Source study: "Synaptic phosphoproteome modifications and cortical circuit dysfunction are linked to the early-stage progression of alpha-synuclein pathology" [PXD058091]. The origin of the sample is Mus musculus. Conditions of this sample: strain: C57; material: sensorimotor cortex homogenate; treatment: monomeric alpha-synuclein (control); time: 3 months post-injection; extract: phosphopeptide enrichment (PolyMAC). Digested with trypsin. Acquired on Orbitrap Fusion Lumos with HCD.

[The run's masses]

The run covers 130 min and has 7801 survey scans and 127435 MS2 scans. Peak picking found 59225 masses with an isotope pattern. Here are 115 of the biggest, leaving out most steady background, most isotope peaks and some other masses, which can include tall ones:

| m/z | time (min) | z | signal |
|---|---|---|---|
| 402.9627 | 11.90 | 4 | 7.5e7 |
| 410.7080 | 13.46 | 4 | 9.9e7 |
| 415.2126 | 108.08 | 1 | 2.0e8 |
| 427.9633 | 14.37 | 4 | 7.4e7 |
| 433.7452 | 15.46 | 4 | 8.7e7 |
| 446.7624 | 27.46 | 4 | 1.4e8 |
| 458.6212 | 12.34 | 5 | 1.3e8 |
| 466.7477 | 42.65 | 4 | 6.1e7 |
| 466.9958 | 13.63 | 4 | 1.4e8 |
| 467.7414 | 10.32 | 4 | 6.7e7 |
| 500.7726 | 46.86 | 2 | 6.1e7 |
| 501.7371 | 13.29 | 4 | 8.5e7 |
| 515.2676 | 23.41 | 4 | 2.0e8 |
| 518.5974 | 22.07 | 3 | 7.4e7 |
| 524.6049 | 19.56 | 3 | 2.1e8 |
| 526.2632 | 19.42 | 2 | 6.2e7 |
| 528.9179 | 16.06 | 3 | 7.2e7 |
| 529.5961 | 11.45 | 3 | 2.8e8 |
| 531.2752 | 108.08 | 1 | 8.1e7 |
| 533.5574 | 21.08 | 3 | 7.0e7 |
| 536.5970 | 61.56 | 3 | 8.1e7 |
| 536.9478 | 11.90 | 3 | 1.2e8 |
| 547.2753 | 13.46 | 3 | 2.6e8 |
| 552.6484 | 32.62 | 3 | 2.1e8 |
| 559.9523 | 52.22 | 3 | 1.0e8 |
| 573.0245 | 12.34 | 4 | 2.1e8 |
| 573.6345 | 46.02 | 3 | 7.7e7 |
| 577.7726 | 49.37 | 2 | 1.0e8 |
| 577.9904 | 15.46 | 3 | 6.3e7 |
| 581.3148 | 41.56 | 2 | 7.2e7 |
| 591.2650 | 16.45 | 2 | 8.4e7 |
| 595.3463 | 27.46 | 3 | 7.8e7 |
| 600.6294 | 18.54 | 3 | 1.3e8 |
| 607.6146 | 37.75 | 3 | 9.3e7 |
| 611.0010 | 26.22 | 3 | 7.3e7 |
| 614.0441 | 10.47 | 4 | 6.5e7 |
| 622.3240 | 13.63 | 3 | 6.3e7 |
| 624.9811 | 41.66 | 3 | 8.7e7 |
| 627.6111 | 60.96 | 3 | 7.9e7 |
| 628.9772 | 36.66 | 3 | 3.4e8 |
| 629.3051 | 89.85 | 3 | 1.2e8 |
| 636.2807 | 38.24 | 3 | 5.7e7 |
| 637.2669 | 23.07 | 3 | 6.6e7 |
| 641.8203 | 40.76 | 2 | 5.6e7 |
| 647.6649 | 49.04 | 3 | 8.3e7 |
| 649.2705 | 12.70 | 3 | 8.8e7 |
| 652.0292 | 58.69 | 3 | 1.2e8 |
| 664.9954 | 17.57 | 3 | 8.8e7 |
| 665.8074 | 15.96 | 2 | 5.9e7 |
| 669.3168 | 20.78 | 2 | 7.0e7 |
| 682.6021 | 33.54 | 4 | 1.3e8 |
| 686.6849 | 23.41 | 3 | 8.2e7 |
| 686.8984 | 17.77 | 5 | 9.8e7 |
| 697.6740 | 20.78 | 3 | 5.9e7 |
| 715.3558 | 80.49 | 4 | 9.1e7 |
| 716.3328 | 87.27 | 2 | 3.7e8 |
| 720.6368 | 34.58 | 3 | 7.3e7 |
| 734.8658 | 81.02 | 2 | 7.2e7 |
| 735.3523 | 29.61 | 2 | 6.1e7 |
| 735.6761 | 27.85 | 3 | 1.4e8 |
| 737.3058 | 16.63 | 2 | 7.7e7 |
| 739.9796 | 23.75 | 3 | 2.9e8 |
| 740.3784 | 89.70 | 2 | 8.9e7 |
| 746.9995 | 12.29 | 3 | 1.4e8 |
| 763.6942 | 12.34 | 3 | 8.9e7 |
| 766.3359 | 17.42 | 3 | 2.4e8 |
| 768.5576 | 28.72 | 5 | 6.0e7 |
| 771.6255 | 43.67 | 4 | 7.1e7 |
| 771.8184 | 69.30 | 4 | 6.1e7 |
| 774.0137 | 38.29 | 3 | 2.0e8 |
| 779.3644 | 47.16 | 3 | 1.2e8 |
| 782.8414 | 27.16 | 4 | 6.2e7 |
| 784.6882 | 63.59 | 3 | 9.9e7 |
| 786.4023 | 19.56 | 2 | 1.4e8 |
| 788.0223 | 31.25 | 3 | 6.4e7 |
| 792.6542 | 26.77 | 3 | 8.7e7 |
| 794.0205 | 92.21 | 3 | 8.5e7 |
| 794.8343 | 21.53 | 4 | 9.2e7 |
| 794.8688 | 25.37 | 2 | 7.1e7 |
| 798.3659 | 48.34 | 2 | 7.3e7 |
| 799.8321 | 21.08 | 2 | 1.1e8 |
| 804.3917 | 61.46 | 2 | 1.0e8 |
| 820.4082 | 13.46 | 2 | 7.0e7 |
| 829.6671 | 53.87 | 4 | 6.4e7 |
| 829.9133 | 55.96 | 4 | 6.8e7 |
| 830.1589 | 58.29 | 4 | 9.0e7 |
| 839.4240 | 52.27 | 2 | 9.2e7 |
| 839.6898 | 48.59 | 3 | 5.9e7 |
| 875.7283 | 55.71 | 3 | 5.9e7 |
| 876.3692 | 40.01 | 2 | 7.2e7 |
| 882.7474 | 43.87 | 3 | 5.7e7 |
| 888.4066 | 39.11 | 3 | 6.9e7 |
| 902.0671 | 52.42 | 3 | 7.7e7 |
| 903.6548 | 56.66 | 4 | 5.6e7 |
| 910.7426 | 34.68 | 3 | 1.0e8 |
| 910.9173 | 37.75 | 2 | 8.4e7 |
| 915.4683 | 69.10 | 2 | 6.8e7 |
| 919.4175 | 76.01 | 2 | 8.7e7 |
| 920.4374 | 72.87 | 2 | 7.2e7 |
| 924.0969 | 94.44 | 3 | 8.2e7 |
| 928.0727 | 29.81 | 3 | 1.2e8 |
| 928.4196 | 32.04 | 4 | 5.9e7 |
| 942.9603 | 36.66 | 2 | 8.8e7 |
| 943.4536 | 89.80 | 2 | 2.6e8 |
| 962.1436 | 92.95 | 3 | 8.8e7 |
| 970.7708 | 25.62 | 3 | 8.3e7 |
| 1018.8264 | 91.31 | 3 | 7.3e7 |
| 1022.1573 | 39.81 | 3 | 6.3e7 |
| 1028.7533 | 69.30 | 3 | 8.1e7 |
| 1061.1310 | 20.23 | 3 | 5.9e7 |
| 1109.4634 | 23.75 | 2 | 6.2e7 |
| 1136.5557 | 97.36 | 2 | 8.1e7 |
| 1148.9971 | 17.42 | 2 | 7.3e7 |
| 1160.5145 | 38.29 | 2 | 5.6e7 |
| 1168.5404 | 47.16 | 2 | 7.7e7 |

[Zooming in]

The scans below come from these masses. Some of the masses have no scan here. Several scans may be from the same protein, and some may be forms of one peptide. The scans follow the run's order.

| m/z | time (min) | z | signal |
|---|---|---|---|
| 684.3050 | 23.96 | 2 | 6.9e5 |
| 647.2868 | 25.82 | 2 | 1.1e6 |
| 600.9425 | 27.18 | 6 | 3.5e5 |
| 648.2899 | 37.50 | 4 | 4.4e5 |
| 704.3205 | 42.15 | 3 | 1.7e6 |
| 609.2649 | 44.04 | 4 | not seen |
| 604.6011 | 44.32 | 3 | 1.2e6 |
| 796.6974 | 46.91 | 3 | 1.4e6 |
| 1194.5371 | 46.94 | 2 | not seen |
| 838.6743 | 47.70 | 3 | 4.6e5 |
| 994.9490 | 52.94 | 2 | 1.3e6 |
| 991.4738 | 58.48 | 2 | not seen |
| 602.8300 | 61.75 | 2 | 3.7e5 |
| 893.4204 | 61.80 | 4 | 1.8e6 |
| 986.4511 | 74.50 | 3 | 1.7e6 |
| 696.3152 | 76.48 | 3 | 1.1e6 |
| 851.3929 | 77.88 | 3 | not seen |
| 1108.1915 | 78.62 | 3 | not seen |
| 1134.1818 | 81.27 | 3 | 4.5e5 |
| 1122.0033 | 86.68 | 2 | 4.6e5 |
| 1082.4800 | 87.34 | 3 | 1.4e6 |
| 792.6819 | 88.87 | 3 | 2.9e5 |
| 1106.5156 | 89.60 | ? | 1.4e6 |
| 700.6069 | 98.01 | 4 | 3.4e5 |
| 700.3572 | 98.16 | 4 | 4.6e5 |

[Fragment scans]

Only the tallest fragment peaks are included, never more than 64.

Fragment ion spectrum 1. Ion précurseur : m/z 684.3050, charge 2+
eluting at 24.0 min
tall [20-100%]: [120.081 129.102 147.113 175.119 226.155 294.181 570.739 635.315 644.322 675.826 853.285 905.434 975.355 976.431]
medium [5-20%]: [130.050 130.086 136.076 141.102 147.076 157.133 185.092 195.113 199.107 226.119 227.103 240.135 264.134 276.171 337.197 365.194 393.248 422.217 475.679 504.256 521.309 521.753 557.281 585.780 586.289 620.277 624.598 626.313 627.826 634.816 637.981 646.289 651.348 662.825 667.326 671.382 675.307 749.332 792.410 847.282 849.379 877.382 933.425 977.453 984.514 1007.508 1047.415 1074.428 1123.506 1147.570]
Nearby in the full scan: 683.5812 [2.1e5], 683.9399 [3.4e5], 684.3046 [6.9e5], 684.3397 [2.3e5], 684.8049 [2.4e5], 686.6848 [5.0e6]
Explained peaks: {"120.081": "imm. F", "129.102": "a2", "130.086": "y1-NH3", "147.113": "y1", "276.171": "y2-H2O", "294.181": "y2", "337.197": "a4", "365.194": "b4", "393.248": "y3", "422.217": "b5", "521.309": "y5", "521.753": "y10-H3PO4²⁺", "570.739": "y10²⁺", "585.780": "y12-H3PO4²⁺", "620.277": "b7-H3PO4", "635.315": "precursor-H3PO4²⁺", "877.382": "b10-H3PO4", "905.434": "y9-H3PO4", "975.355": "b10", "1074.428": "b11", "1123.506": "b12-H3PO4"}
Top hit: VGAHGS(+79.97)EEGAVFK, 99%
From: Cytoskeleton-associated protein 4 (Ckap4, Q8BMK4)

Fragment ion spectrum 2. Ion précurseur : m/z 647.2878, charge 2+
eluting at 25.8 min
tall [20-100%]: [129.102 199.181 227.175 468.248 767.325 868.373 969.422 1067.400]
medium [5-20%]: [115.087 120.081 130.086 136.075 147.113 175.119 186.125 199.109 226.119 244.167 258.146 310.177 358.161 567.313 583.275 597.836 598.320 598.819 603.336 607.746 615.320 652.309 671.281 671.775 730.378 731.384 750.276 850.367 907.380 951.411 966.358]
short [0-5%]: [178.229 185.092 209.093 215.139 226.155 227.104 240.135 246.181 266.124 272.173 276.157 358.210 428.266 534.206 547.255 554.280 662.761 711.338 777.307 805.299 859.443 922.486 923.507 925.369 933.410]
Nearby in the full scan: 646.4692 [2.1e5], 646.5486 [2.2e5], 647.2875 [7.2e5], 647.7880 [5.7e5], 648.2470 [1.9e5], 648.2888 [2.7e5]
Explained peaks: {"129.102": "y1-H2O", "130.086": "y1-NH3", "136.075": "imm. Y", "147.113": "y1", "199.181": "a2", "215.139": "IT internal", "227.175": "b2", "310.177": "y2", "468.248": "y4", "534.206": "y9²⁺", "583.275": "y5", "750.276": "y6", "767.325": "y7-H3PO4", "868.373": "y8-H3PO4", "966.358": "y8", "969.422": "y9-H3PO4", "1067.400": "y9"}
Top hit: LITTDS(+79.97)DGTYK, 98%
From: UPF0606 protein KIAA1549 (Kiaa1549, Q68FD9)

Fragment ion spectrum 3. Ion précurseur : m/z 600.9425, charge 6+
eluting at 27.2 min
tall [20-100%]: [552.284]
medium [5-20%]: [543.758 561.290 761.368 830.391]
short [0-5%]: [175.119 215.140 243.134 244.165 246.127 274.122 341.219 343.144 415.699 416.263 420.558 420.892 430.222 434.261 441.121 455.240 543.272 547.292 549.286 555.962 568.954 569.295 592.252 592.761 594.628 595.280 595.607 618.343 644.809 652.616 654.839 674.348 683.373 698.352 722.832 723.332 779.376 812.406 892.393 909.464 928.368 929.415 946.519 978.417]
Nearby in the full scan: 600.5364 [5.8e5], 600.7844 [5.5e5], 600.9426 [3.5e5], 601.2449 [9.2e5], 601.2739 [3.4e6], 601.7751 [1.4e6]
Explained peaks: {"543.272": "y15³⁺", "618.343": "y5", "654.839": "y12²⁺", "698.352": "y13²⁺", "928.368": "b17-NH3²⁺", "946.519": "y8", "978.417": "b18-H2O²⁺"}
Top hit: EQHQHSDLDSNQTHSAGTMTSSSSTTNIDDLKK, 60%
From: Cytoskeleton-associated protein 5 (Ckap5, A2AGT5), if the peptide is right

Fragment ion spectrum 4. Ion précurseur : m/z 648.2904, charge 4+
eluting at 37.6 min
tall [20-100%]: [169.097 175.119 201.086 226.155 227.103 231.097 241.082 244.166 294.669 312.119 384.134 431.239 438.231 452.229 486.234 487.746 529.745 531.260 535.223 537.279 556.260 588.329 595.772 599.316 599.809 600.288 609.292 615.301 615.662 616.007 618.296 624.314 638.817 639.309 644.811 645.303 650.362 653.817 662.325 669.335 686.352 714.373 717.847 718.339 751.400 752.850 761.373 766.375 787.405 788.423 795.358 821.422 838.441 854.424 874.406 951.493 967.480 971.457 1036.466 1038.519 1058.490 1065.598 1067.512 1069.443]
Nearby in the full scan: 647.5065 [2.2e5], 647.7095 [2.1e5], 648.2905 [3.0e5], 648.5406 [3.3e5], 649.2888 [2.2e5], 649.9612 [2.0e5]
Explained peaks: {"175.119": "y1", "294.669": "y5²⁺", "452.229": "b8²⁺", "486.234": "y9-H3PO4²⁺", "487.746": "b9²⁺", "529.745": "y10-H3PO4²⁺", "531.260": "b10²⁺", "535.223": "y9²⁺", "556.260": "b5", "588.329": "y5", "609.292": "b12-H2O²⁺", "618.296": "b12²⁺", "644.811": "b13-H2O²⁺", "653.817": "b13²⁺", "669.335": "b6", "714.373": "y7-H3PO4", "717.847": "b14²⁺", "752.850": "b15-NH3²⁺", "761.373": "b15²⁺", "766.375": "b7", "795.358": "y16-H3PO4²⁺", "874.406": "y8-H3PO4", "971.457": "y9-H3PO4", "1058.490": "y10-H3PO4", "1069.443": "y9"}
Top hit: DGVHFLPHASSSAQSPC(+57.02)GS(+79.97)PGMKR, 99%
From: Girdin (Ccdc88a, Q5SNZ0)

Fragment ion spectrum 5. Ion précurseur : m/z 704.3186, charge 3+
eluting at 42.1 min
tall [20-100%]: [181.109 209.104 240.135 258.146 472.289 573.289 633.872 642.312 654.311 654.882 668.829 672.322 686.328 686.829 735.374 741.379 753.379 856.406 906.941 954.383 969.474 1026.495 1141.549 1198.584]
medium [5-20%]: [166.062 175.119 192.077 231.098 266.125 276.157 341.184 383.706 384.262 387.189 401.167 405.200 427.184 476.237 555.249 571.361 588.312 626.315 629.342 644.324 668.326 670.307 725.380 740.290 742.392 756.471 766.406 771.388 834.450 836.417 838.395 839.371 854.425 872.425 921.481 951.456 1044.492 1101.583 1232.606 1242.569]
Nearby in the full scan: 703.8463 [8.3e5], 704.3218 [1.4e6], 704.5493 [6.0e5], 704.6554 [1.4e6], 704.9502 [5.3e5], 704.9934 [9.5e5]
Explained peaks: none
Top hit: no reliable match

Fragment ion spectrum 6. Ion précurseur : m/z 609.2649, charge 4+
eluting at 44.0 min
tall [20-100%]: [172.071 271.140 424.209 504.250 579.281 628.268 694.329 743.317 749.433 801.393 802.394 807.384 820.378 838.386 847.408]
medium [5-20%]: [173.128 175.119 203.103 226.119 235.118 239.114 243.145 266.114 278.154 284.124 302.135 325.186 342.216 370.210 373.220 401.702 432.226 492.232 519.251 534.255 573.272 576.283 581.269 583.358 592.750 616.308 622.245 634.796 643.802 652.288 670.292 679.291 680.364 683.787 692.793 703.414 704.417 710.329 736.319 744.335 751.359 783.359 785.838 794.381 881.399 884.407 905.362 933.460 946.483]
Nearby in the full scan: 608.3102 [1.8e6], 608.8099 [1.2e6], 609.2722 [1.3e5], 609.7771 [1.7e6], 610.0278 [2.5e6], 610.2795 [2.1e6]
Explained peaks: {"278.154": "y2", "432.226": "y4", "519.251": "y5", "576.283": "y6", "736.319": "y7", "785.838": "y16-H3PO4²⁺"}
Top hit: DGVHFLPHASSSAQS(+79.97)PC(+57.02)GSPGMK, 65%; else DGVHFLPHAS(+79.97)SSAQSPC(+57.02)GSPGMK, 10%; else DGVHFLPHASSS(+79.97)AQSPC(+57.02)GSPGMK, 10%; else DGVHFLPHASS(+79.97)SAQSPC(+57.02)GSPGMK, 5%
From: Girdin (Ccdc88a, Q5SNZ0)

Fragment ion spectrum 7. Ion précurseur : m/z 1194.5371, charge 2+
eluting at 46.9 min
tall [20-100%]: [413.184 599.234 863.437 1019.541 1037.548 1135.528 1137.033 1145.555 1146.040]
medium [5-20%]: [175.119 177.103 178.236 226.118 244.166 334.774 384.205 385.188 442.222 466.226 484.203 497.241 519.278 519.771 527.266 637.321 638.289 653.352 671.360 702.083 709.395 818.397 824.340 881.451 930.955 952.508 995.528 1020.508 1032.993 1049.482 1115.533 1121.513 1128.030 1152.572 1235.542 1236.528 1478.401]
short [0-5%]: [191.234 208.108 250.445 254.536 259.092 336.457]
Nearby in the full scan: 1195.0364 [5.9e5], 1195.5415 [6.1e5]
Explained peaks: {"175.119": "y1", "208.108": "b2-H2O", "226.118": "b2", "413.184": "b4-NH3", "484.203": "PSPSD internal", "527.266": "b5", "599.234": "PSPSDD internal", "638.289": "b6-NH3", "653.352": "y5-H2O", "671.360": "y5", "818.397": "y15-H3PO4²⁺", "930.955": "y17-H3PO4²⁺", "1032.993": "y19-H3PO4²⁺", "1037.548": "y9-H3PO4", "1121.513": "y20-H2O²⁺", "1135.528": "y9", "1145.555": "precursor-H3PO4²⁺", "1152.572": "y10-H3PO4", "1235.542": "b12-H2O", "1236.528": "b12-NH3"}
Top hit: QPGFPQPSPSDDPSLS(+79.97)PRQDR, 75%; else QPGFPQPSPSDDPS(+79.97)LSPRQDR, 15%
From: Protein phosphatase 1 regulatory subunit 14A (Ppp1r14a, Q91VC7)

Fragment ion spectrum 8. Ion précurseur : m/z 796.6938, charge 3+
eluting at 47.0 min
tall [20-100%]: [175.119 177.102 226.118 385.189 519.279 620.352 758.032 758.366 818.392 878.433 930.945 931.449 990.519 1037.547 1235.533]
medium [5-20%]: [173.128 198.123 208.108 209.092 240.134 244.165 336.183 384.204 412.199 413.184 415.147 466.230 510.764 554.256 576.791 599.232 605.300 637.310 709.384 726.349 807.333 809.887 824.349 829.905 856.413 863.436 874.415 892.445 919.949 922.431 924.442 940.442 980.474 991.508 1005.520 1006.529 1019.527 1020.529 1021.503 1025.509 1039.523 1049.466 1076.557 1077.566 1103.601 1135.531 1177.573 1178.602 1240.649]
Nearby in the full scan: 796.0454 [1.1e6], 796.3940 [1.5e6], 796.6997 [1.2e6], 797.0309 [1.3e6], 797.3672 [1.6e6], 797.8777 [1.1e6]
Explained peaks: {"175.119": "y1", "198.123": "a2", "208.108": "b2-H2O", "209.092": "b2-NH3", "226.118": "b2", "336.183": "y5²⁺", "412.199": "b4-H2O", "413.184": "b4-NH3", "415.147": "PSDD internal", "519.279": "y9-H3PO4²⁺", "576.791": "y10-H3PO4²⁺", "599.232": "PSPSDD internal", "637.310": "b6-H2O", "726.349": "y13-H3PO4²⁺", "818.392": "y15-H3PO4²⁺", "930.945": "y17-H3PO4²⁺", "931.449": "y17-H3PO4²⁺ M+1", "1037.547": "y9-H3PO4", "1135.531": "y9", "1235.533": "b12-H2O"}
Top hit: QPGFPQPSPSDDPSLS(+79.97)PRQDR, 75%; else QPGFPQPSPSDDPS(+79.97)LSPRQDR, 15%
From: Protein phosphatase 1 regulatory subunit 14A (Ppp1r14a, Q91VC7)

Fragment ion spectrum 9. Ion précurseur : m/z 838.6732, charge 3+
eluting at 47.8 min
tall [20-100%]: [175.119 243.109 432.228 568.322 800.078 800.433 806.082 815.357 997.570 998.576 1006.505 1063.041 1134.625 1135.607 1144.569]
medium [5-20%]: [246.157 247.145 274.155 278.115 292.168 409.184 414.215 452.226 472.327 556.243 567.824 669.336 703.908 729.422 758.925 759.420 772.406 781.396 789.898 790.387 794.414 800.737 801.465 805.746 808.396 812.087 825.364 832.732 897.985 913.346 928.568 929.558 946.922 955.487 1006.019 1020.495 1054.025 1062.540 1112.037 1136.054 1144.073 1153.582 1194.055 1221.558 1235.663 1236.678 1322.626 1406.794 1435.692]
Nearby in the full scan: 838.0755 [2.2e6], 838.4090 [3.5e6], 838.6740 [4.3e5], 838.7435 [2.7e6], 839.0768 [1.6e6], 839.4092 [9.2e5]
Explained peaks: {"409.184": "b4", "414.215": "y4-H2O", "432.228": "y4", "452.226": "b8²⁺", "669.336": "b6", "815.357": "y8-H3PO4"}
Top hit: DGVHFLPHASSSAQS(+79.97)PC(+57.02)GS(+79.97)PGMK, 80%
From: Girdin (Ccdc88a, Q5SNZ0), if the peptide is right

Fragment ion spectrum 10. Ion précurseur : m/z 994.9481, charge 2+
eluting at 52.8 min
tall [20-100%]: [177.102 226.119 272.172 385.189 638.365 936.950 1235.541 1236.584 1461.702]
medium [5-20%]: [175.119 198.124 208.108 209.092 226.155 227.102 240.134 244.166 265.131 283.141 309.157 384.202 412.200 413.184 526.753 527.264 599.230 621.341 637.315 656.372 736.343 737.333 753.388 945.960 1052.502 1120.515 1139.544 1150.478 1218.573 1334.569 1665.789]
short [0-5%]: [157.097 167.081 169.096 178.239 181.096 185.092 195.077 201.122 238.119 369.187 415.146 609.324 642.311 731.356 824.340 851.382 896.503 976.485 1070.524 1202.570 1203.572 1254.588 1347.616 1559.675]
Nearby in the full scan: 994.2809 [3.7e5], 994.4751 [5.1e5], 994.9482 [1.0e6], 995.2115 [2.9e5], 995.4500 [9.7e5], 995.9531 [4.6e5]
Explained peaks: {"157.097": "PS-CO internal", "167.081": "PS-H2O internal", "175.119": "y1", "185.092": "PS internal", "198.124": "a2", "201.122": "SL internal", "208.108": "b2-H2O", "209.092": "b2-NH3", "226.119": "b2", "265.131": "b3-H2O", "272.172": "y2", "283.141": "b3", "412.200": "b4-H2O", "413.184": "b4-NH3", "415.146": "PSDD internal", "526.753": "y10-H3PO4²⁺", "527.264": "b5", "599.230": "PSPSDD internal", "637.315": "b6-H2O", "638.365": "y6-H3PO4", "731.356": "y14-H3PO4²⁺", "736.343": "y6", "753.388": "y7-H3PO4", "945.960": "precursor-H3PO4²⁺", "1052.502": "y10-H3PO4", "1120.515": "b11-H2O", "1139.544": "y11-H3PO4", "1150.478": "y10", "1235.541": "b12-H2O", "1236.584": "y12-H3PO4", "1334.569": "y12", "1461.702": "y14-H3PO4", "1559.675": "y14", "1665.789": "y16-H3PO4"}
Top hit: QPGFPQPSPSDDPSLS(+79.97)PR, 90%; else QPGFPQPSPSDDPS(+79.97)LSPR, 5%
From: Protein phosphatase 1 regulatory subunit 14A (Ppp1r14a, Q91VC7)

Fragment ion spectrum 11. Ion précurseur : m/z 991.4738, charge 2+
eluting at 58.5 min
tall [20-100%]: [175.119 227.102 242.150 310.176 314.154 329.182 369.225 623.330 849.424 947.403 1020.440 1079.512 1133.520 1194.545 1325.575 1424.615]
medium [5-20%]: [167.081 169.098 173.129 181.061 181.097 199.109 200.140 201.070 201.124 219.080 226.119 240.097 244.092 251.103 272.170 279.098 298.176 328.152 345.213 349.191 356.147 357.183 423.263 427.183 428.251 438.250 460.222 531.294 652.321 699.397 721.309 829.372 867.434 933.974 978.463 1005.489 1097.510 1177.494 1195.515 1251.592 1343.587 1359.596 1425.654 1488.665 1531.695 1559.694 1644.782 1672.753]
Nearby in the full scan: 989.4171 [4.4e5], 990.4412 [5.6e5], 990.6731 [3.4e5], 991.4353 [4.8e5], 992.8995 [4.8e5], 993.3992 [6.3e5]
Explained peaks: {"251.103": "a2", "279.098": "b2", "310.176": "y2", "356.147": "PEE internal", "423.263": "y3", "427.183": "PEEA internal", "623.330": "y5", "849.424": "y7", "933.974": "y15²⁺", "1020.440": "b8", "1133.520": "b9", "1359.596": "b11", "1488.665": "b12", "1531.695": "a13", "1559.694": "b13", "1644.782": "a14", "1672.753": "b14"}
Top hit: DYQDVRNEIPEEALYK, 90%
From: Plasma membrane calcium-transporting ATPase 1 (Atp2b1, G5E829)

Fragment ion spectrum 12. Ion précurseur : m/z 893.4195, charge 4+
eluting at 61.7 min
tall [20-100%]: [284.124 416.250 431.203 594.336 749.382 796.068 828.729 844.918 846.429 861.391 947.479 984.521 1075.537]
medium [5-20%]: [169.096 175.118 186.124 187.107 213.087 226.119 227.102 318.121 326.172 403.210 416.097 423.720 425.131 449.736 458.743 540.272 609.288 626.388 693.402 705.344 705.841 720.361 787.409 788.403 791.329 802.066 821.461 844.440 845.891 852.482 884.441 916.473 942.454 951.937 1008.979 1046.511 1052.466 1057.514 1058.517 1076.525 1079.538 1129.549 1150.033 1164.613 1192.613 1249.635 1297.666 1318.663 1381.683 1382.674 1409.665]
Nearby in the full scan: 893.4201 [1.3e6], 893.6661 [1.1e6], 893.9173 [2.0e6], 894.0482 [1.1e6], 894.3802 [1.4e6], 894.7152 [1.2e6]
Explained peaks: {"175.118": "y1", "284.124": "PAD internal", "326.172": "PDL internal", "423.720": "y8²⁺", "449.736": "b9-H2O²⁺", "458.743": "b9²⁺", "540.272": "b10²⁺", "609.288": "PDLPAD internal", "705.344": "b13²⁺", "705.841": "b13²⁺ M+1", "720.361": "y14-H2O²⁺", "749.382": "y7", "845.891": "b16-H3PO4²⁺", "846.429": "y8", "916.473": "b9", "947.479": "y9", "951.937": "b18-H3PO4²⁺", "1057.514": "y10-H2O", "1058.517": "y10-NH3", "1075.537": "y10", "1079.538": "b10", "1150.033": "b22-H3PO4²⁺", "1192.613": "b11", "1249.635": "b12", "1381.683": "a13", "1409.665": "b13"}
Top hit: RPPGVHNSAYIGC(+57.02)PS(+79.97)DPDLPADVQTPSSTELGR, 90%
From: UPF0606 protein KIAA1549 (Kiaa1549, Q68FD9)

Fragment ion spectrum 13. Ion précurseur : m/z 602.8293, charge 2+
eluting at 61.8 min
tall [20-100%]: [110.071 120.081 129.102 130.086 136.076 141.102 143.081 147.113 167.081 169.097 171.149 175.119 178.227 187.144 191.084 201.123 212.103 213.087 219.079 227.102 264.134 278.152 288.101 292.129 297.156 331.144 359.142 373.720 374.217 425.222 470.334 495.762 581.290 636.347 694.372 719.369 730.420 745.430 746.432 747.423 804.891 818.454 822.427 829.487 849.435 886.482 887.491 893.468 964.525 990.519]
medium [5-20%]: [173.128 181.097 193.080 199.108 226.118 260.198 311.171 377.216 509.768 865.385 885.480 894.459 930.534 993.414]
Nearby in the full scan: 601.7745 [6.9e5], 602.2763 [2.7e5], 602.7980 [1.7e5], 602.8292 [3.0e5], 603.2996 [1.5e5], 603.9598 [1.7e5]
Explained peaks: {"120.081": "imm. F", "175.119": "y1", "187.144": "a2", "297.156": "PAQ internal", "495.762": "y8²⁺", "581.290": "y4", "694.372": "y5", "822.427": "y6", "893.468": "y7", "990.519": "y8"}
Top hit: LTPAQLQFMR, 99%
From: Cytochrome c oxidase assembly factor 3 homolog, mitochondrial (Coa3, Q9D2R6)

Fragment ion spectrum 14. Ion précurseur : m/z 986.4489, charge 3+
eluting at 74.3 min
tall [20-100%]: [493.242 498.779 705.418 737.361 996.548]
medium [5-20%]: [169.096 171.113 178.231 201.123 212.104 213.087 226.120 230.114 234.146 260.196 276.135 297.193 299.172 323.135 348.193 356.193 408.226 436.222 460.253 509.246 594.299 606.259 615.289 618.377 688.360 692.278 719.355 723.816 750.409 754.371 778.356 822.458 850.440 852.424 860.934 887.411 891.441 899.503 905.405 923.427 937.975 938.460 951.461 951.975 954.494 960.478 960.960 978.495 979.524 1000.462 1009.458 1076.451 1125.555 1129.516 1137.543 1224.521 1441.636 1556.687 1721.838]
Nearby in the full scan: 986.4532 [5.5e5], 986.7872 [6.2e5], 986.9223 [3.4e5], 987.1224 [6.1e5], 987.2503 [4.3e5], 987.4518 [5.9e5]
Explained peaks: {"171.113": "b2", "212.104": "GPG internal", "260.196": "y2", "299.172": "b3", "356.193": "b4", "436.222": "b5-NH3", "493.242": "b6-NH3", "498.779": "y10²⁺", "618.377": "y6", "705.418": "y7", "899.503": "y9", "905.405": "b9-H2O", "979.524": "y10-NH3", "996.548": "y10", "1009.458": "y19-NH3²⁺", "1441.636": "y27-H2O²⁺"}
Top hit: GLQGPGLGY(+79.97)PTSS(+79.97)TEDLQPGHSSASLIK, 15%; else GLQGPGLGYPTS(+79.97)S(+79.97)TEDLQPGHSSASLIK, 10%; else GLQGPGLGY(+79.97)PTS(+79.97)STEDLQPGHSSASLIK, 10%; else GLQGPGLGY(+79.97)PTSST(+79.97)EDLQPGHSSASLIK, 10%
From: UPF0606 protein KIAA1549 (Kiaa1549, Q68FD9), if the peptide is right

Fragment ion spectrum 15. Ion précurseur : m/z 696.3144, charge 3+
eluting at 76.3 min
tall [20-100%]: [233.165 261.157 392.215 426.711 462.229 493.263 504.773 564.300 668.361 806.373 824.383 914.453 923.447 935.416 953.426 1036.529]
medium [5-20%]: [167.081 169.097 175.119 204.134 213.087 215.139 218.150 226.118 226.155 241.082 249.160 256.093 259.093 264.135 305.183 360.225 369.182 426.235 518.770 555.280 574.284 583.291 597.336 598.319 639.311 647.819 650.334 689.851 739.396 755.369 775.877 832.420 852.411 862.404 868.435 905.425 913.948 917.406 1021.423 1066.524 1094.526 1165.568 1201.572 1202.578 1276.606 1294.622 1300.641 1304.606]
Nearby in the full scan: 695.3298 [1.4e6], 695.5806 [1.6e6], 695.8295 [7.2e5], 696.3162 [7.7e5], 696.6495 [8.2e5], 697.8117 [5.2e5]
Explained peaks: {"169.097": "b2", "218.150": "y2", "226.155": "PK internal", "241.082": "EE-H2O internal", "259.093": "EE internal", "305.183": "y3", "392.215": "y4", "426.235": "b4", "462.229": "b9-H3PO4²⁺", "493.263": "y5", "518.770": "b10-H3PO4²⁺", "555.280": "b5", "564.300": "y6", "583.291": "b11-H3PO4²⁺", "647.819": "b12-H3PO4²⁺", "668.361": "b6", "739.396": "b7", "806.373": "y8-H2O", "824.383": "y8", "923.447": "b9-H3PO4", "935.416": "y9-H2O", "953.426": "y9", "1021.423": "b9", "1036.529": "b10-H3PO4", "1165.568": "b11-H3PO4", "1294.622": "b12-H3PO4"}
Top hit: APKEELAS(+79.97)DLEEMATSSAK, 99%
From: Nucleolar protein 56 (Nop56, Q9D6Z1)

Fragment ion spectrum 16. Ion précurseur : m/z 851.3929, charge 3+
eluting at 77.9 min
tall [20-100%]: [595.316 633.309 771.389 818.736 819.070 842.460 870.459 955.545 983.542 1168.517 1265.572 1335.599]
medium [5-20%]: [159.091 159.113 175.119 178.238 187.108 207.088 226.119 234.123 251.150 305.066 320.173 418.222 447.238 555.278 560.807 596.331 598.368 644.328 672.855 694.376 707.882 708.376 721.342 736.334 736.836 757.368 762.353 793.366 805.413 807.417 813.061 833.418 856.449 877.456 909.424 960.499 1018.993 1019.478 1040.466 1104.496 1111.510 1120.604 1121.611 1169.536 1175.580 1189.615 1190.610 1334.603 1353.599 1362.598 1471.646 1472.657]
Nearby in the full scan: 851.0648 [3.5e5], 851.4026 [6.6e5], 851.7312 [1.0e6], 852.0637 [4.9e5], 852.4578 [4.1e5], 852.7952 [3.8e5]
Explained peaks: {"159.091": "imm. W", "175.119": "y1", "226.119": "PAG internal", "234.123": "a2", "251.150": "LH internal", "305.066": "HS(+79.97) internal", "418.222": "b3", "447.238": "y4", "560.807": "b11²⁺", "595.316": "b12-H3PO4²⁺", "633.309": "y5", "721.342": "b14²⁺", "736.334": "y13-H3PO4²⁺", "736.836": "y13-H3PO4²⁺ M+1", "762.353": "y6", "771.389": "b8", "818.736": "precursor-H3PO4³⁺", "819.070": "precursor-H3PO4³⁺ M+1", "842.460": "a9", "870.459": "b9", "909.424": "y7", "955.545": "a10", "983.542": "b10", "1018.993": "y20-H3PO4²⁺", "1040.466": "y8", "1111.510": "y9", "1120.604": "b11", "1121.611": "b11 M+1", "1168.517": "y10", "1189.615": "b12-H3PO4", "1265.572": "y11", "1334.603": "y12-H3PO4", "1335.599": "y12-H3PO4 M+1", "1471.646": "y13-H3PO4", "1472.657": "y13-H3PO4 M+1"}
Top hit: NFRPAGGAVLHS(+79.97)PGAMFEWGSQR, 99%
From: Protein rogdi homolog (Rogdi, Q3TDK6)

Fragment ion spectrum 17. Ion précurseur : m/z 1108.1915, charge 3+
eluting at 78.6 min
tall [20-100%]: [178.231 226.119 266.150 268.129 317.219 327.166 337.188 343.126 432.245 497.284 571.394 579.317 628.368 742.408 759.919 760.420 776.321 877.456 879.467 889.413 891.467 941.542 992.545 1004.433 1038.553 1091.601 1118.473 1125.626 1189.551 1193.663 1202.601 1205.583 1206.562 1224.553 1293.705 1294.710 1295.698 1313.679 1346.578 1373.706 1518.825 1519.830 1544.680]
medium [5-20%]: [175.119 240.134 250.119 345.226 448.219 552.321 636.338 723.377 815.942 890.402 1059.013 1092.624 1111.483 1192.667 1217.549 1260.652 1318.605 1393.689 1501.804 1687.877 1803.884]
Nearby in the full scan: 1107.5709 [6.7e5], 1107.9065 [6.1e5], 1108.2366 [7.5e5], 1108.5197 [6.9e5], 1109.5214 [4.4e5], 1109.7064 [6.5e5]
Explained peaks: {"175.119": "y1", "345.226": "y3", "571.394": "y5", "776.321": "b7", "889.413": "b8", "941.542": "y9", "1004.433": "b9", "1118.473": "b11", "1125.626": "y11", "1189.551": "a12", "1217.549": "b12", "1295.698": "y13-H3PO4", "1346.578": "b13", "1393.689": "y13", "1544.680": "b15"}
Top hit: RDTSSNDIN(+0.98)GGVEPTPSTVS(+79.97)TPSPSADLLGLR as its M+1 isotope, 90%
From: AP-2 complex subunit alpha-1 (Ap2a1, P17426)

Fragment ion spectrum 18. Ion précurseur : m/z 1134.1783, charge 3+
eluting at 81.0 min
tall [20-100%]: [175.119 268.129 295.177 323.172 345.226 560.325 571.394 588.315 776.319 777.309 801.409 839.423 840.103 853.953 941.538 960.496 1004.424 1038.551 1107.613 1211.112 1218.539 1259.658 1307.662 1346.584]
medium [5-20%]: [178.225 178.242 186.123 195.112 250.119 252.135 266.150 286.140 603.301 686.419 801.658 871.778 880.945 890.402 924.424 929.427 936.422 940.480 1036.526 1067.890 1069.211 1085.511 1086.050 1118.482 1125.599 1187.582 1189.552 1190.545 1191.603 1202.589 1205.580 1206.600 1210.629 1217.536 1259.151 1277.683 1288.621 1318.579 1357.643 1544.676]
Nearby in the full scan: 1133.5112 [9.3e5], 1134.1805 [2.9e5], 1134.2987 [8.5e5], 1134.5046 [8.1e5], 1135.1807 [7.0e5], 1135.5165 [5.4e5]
Explained peaks: {"175.119": "y1", "268.129": "GVE-H2O internal", "286.140": "GVE internal", "345.226": "y3", "571.394": "y5", "603.301": "y11²⁺", "686.419": "y6", "776.319": "b7", "929.427": "y17²⁺", "941.538": "y9", "1107.613": "y11-H3PO4", "1187.582": "y11-H2O", "1190.545": "y23-H2O²⁺", "1288.621": "y12-H3PO4"}
Top hit: RDTSSNDINGGVEPTPSTVST(+79.97)PS(+79.97)PSADLLGLR, 70%; else RDTSSNDINGGVEPTPSTVS(+79.97)TPS(+79.97)PSADLLGLR, 10%
From: AP-2 complex subunit alpha-1 (Ap2a1, P17426), if the peptide is right

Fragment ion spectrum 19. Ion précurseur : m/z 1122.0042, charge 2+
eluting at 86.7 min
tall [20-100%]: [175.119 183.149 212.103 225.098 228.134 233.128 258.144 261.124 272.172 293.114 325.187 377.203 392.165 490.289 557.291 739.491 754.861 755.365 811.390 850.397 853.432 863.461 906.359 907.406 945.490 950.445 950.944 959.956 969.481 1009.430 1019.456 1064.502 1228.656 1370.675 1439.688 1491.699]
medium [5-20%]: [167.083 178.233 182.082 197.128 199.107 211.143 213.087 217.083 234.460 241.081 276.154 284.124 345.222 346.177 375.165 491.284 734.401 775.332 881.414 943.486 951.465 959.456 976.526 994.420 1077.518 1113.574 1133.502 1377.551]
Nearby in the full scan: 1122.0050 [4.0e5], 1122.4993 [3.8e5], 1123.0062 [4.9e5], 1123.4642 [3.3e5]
Explained peaks: {"228.134": "b2", "258.144": "y2-H2O", "276.154": "y2", "325.187": "b3", "375.165": "NPY internal", "377.203": "y3", "392.165": "PYM internal", "490.289": "y4", "557.291": "y9²⁺", "734.401": "y6", "775.332": "b7-H3PO4", "863.461": "y7", "959.456": "y16-H3PO4²⁺", "959.956": "y16-H3PO4²⁺ M+1", "976.526": "y8", "1370.675": "y11", "1439.688": "y12-H3PO4"}
Top hit: INPYMSS(+79.97)PC(+57.02)HIEMILTEK, 90%; else INPYMS(+79.97)SPC(+57.02)HIEMILTEK, 10%
From: Large ribosomal subunit protein uL22 (Rpl17, Q9CPR4)

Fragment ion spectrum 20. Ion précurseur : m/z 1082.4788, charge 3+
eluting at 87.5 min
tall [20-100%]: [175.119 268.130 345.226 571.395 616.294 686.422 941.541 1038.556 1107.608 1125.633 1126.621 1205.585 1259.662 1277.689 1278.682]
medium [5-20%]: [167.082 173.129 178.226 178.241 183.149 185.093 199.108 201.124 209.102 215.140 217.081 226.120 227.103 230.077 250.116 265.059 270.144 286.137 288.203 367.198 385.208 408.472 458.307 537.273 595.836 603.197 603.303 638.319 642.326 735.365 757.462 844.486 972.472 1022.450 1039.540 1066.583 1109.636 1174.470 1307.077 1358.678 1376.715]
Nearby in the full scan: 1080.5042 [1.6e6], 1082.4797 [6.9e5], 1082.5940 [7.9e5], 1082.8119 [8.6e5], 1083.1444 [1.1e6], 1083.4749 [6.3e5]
Explained peaks: {"175.119": "y1", "217.081": "b2", "230.077": "N(+0.98)GG internal", "288.203": "y2", "345.226": "y3", "385.208": "PSTV internal", "458.307": "y4", "571.395": "y5", "603.303": "y11²⁺", "686.422": "y6", "757.462": "y7", "844.486": "y8", "941.541": "y9", "1107.608": "y11-H3PO4", "1205.585": "y11"}
Top hit: DTS(+79.97)SNDIN(+0.98)GGVEPTPSTVSTPS(+79.97)PSADLLGLR, 35%; else DTS(+79.97)SN(+0.98)DINGGVEPTPSTVSTPS(+79.97)PSADLLGLR, 35%
From: AP-2 complex subunit alpha-1 (Ap2a1, P17426), if the peptide is right

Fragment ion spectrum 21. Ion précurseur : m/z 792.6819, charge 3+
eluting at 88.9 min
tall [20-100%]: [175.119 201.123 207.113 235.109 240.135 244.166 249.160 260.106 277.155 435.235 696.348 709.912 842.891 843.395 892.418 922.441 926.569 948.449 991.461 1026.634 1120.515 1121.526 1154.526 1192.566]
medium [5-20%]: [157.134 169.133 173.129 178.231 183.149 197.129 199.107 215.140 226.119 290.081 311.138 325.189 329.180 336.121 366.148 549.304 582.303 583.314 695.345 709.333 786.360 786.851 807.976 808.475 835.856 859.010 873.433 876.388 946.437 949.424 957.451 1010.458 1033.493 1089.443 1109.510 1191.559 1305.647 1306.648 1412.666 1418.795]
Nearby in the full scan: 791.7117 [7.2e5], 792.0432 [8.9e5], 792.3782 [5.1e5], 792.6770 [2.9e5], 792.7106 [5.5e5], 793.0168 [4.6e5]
Explained peaks: {"175.119": "y1", "207.113": "a2", "235.109": "b2", "366.148": "b3", "435.235": "y3", "582.303": "y4", "696.348": "y5", "842.891": "y13-H3PO4²⁺", "843.395": "y13-H3PO4²⁺ M+1", "892.418": "y14-H3PO4²⁺", "922.441": "y7", "991.461": "y8-H3PO4", "1089.443": "y8", "1154.526": "y9-H3PO4"}
Top hit: SFMQVLC(+57.02)EKYS(+79.97)PENFPYR as its M+1 isotope, 99%
From: Tubulin-specific chaperone cofactor E-like protein (Tbcel, Q8C5W3)

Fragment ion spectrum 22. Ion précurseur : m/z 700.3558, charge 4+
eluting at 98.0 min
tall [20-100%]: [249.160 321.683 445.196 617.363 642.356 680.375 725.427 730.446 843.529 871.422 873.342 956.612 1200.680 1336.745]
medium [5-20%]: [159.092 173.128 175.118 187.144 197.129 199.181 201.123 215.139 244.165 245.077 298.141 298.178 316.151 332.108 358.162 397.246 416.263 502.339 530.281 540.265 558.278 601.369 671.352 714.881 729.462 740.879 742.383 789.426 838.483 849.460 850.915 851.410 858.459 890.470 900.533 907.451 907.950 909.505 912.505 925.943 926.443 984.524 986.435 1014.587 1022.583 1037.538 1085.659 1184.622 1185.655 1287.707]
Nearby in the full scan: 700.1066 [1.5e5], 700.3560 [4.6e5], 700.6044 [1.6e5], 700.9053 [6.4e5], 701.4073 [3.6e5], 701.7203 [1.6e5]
Explained peaks: {"175.118": "y1", "298.141": "PEA internal", "298.178": "b3", "321.683": "y6²⁺", "358.162": "DEI internal", "397.246": "b4", "416.263": "y4", "642.356": "y6", "680.375": "y12²⁺", "714.881": "y13-H3PO4²⁺", "742.383": "b7", "789.426": "y7", "850.915": "y15²⁺", "851.410": "y15²⁺ M+1", "858.459": "y16-H3PO4²⁺", "871.422": "b8", "890.470": "y8", "907.451": "y16²⁺", "907.950": "y16²⁺ M+1", "984.524": "b9", "1037.538": "y9", "1184.622": "b11"}
Top hit: TPVVMVDEILSSS(+79.97)PPKFTFPEAGLR as its M+1 isotope, 90%
From: Sodium/potassium/calcium exchanger 4 (Slc24a4, Q8CGQ8)

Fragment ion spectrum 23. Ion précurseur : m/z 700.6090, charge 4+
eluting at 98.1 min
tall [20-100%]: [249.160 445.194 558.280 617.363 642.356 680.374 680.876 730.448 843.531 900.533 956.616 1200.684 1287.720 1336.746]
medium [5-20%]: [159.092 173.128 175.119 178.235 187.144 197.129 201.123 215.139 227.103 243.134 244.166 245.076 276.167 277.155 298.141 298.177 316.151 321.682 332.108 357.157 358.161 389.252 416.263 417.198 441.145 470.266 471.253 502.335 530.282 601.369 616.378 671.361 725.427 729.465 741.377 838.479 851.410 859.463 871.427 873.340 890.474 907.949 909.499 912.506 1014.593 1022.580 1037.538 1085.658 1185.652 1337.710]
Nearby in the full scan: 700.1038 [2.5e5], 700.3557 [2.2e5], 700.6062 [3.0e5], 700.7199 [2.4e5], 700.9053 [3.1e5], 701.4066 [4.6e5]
Explained peaks: {"175.119": "y1", "298.177": "b3", "321.682": "y6²⁺", "416.263": "y4", "642.356": "y6", "680.374": "y12²⁺", "680.876": "y12²⁺ M+1", "871.427": "b8", "890.474": "y8", "1037.538": "y9"}
Top hit: TPVVMVDEILSSS(+79.97)PPKFTFPEAGLR as its M+2 isotope, 45%; else TPVVMVDEILS(+79.97)SSPPKFTFPEAGLR as its M+2 isotope, 25%; else TPVVMVDEILSS(+79.97)SPPKFTFPEAGLR as its M+2 isotope, 15%
From: Sodium/potassium/calcium exchanger 4 (Slc24a4, Q8CGQ8)

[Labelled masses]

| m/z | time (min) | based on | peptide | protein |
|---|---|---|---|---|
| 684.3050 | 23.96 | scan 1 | VGAHGS(+79.97)EEGAVFK | Ckap4 |
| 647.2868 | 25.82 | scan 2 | LITTDS(+79.97)DGTYK | Kiaa1549 |
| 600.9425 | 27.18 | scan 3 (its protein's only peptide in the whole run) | EQHQHSDLDSNQTHSAGTMTSSSSTTNIDDLKK (uncertain) | Ckap5, if the peptide is right (rests on one peptide) |
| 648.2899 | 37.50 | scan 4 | DGVHFLPHASSSAQSPC(+57.02)GS(+79.97)PGMKR | Ccdc88a |
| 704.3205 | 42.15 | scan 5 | unknown | - |
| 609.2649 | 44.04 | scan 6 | DGVHFLPHASSSAQS(+79.97)PC(+57.02)GSPGMK (site uncertain) | Ccdc88a |
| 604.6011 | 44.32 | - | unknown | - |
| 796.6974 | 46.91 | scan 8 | QPGFPQPSPSDDPSLS(+79.97)PRQDR (site uncertain) | Ppp1r14a |
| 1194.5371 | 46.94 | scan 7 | QPGFPQPSPSDDPSLS(+79.97)PRQDR (site uncertain) | Ppp1r14a |
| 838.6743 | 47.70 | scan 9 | DGVHFLPHASSSAQS(+79.97)PC(+57.02)GS(+79.97)PGMK (uncertain) | Ccdc88a, if the peptide is right |
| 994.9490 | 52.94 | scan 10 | QPGFPQPSPSDDPSLS(+79.97)PR (site uncertain) | Ppp1r14a |
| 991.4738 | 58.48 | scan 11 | DYQDVRNEIPEEALYK | Atp2b1 |
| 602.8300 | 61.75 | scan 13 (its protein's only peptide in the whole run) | LTPAQLQFMR | Coa3 (rests on one peptide) |
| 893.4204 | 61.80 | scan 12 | RPPGVHNSAYIGC(+57.02)PS(+79.97)DPDLPADVQTPSSTELGR | Kiaa1549 |
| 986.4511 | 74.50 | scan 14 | GLQGPGLGY(+79.97)PTSS(+79.97)TEDLQPGHSSASLIK (only a guess) | Kiaa1549, if the peptide is right |
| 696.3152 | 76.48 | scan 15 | APKEELAS(+79.97)DLEEMATSSAK | Nop56 |
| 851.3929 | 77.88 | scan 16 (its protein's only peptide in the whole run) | NFRPAGGAVLHS(+79.97)PGAMFEWGSQR | Rogdi (rests on one peptide) |
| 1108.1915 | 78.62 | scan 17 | RDTSSNDIN(+0.98)GGVEPTPSTVS(+79.97)TPSPSADLLGLR as its M+1 isotope | Ap2a1 |
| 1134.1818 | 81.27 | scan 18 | RDTSSNDINGGVEPTPSTVST(+79.97)PS(+79.97)PSADLLGLR (uncertain) | Ap2a1, if the peptide is right |
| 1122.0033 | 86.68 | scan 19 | INPYMSS(+79.97)PC(+57.02)HIEMILTEK (site uncertain) | Rpl17 |
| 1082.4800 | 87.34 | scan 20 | DTS(+79.97)SNDIN(+0.98)GGVEPTPSTVSTPS(+79.97)PSADLLGLR (only a guess) | Ap2a1, if the peptide is right |
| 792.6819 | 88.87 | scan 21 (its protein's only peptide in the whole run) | SFMQVLC(+57.02)EKYS(+79.97)PENFPYR as its M+1 isotope | Tbcel (rests on one peptide) |
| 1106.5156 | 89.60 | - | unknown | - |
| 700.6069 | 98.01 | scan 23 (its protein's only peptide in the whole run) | TPVVMVDEILSSS(+79.97)PPKFTFPEAGLR as its M+2 isotope (site uncertain) | Slc24a4 (rests on one peptide) |
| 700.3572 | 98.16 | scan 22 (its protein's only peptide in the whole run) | TPVVMVDEILSSS(+79.97)PPKFTFPEAGLR as its M+1 isotope | Slc24a4 (rests on one peptide) |

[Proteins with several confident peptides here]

- Scans 2 and 12: 2 peptides of UPF0606 protein KIAA1549 (Kiaa1549, Q68FD9). These scans cover residues 1608-1651 of its 1940 residues. Scan 14 may belong here too.
- Scans 4 and 6: 2 peptides of Girdin (Ccdc88a, Q5SNZ0). These scans cover residues 219-242 of its 1873 residues. Scan 9 may belong here too.
- Scans 7, 8 and 10: 2 peptides of Protein phosphatase 1 regulatory subunit 14A (Ppp1r14a, Q91VC7). These scans cover residues 121-141 of its 147 residues.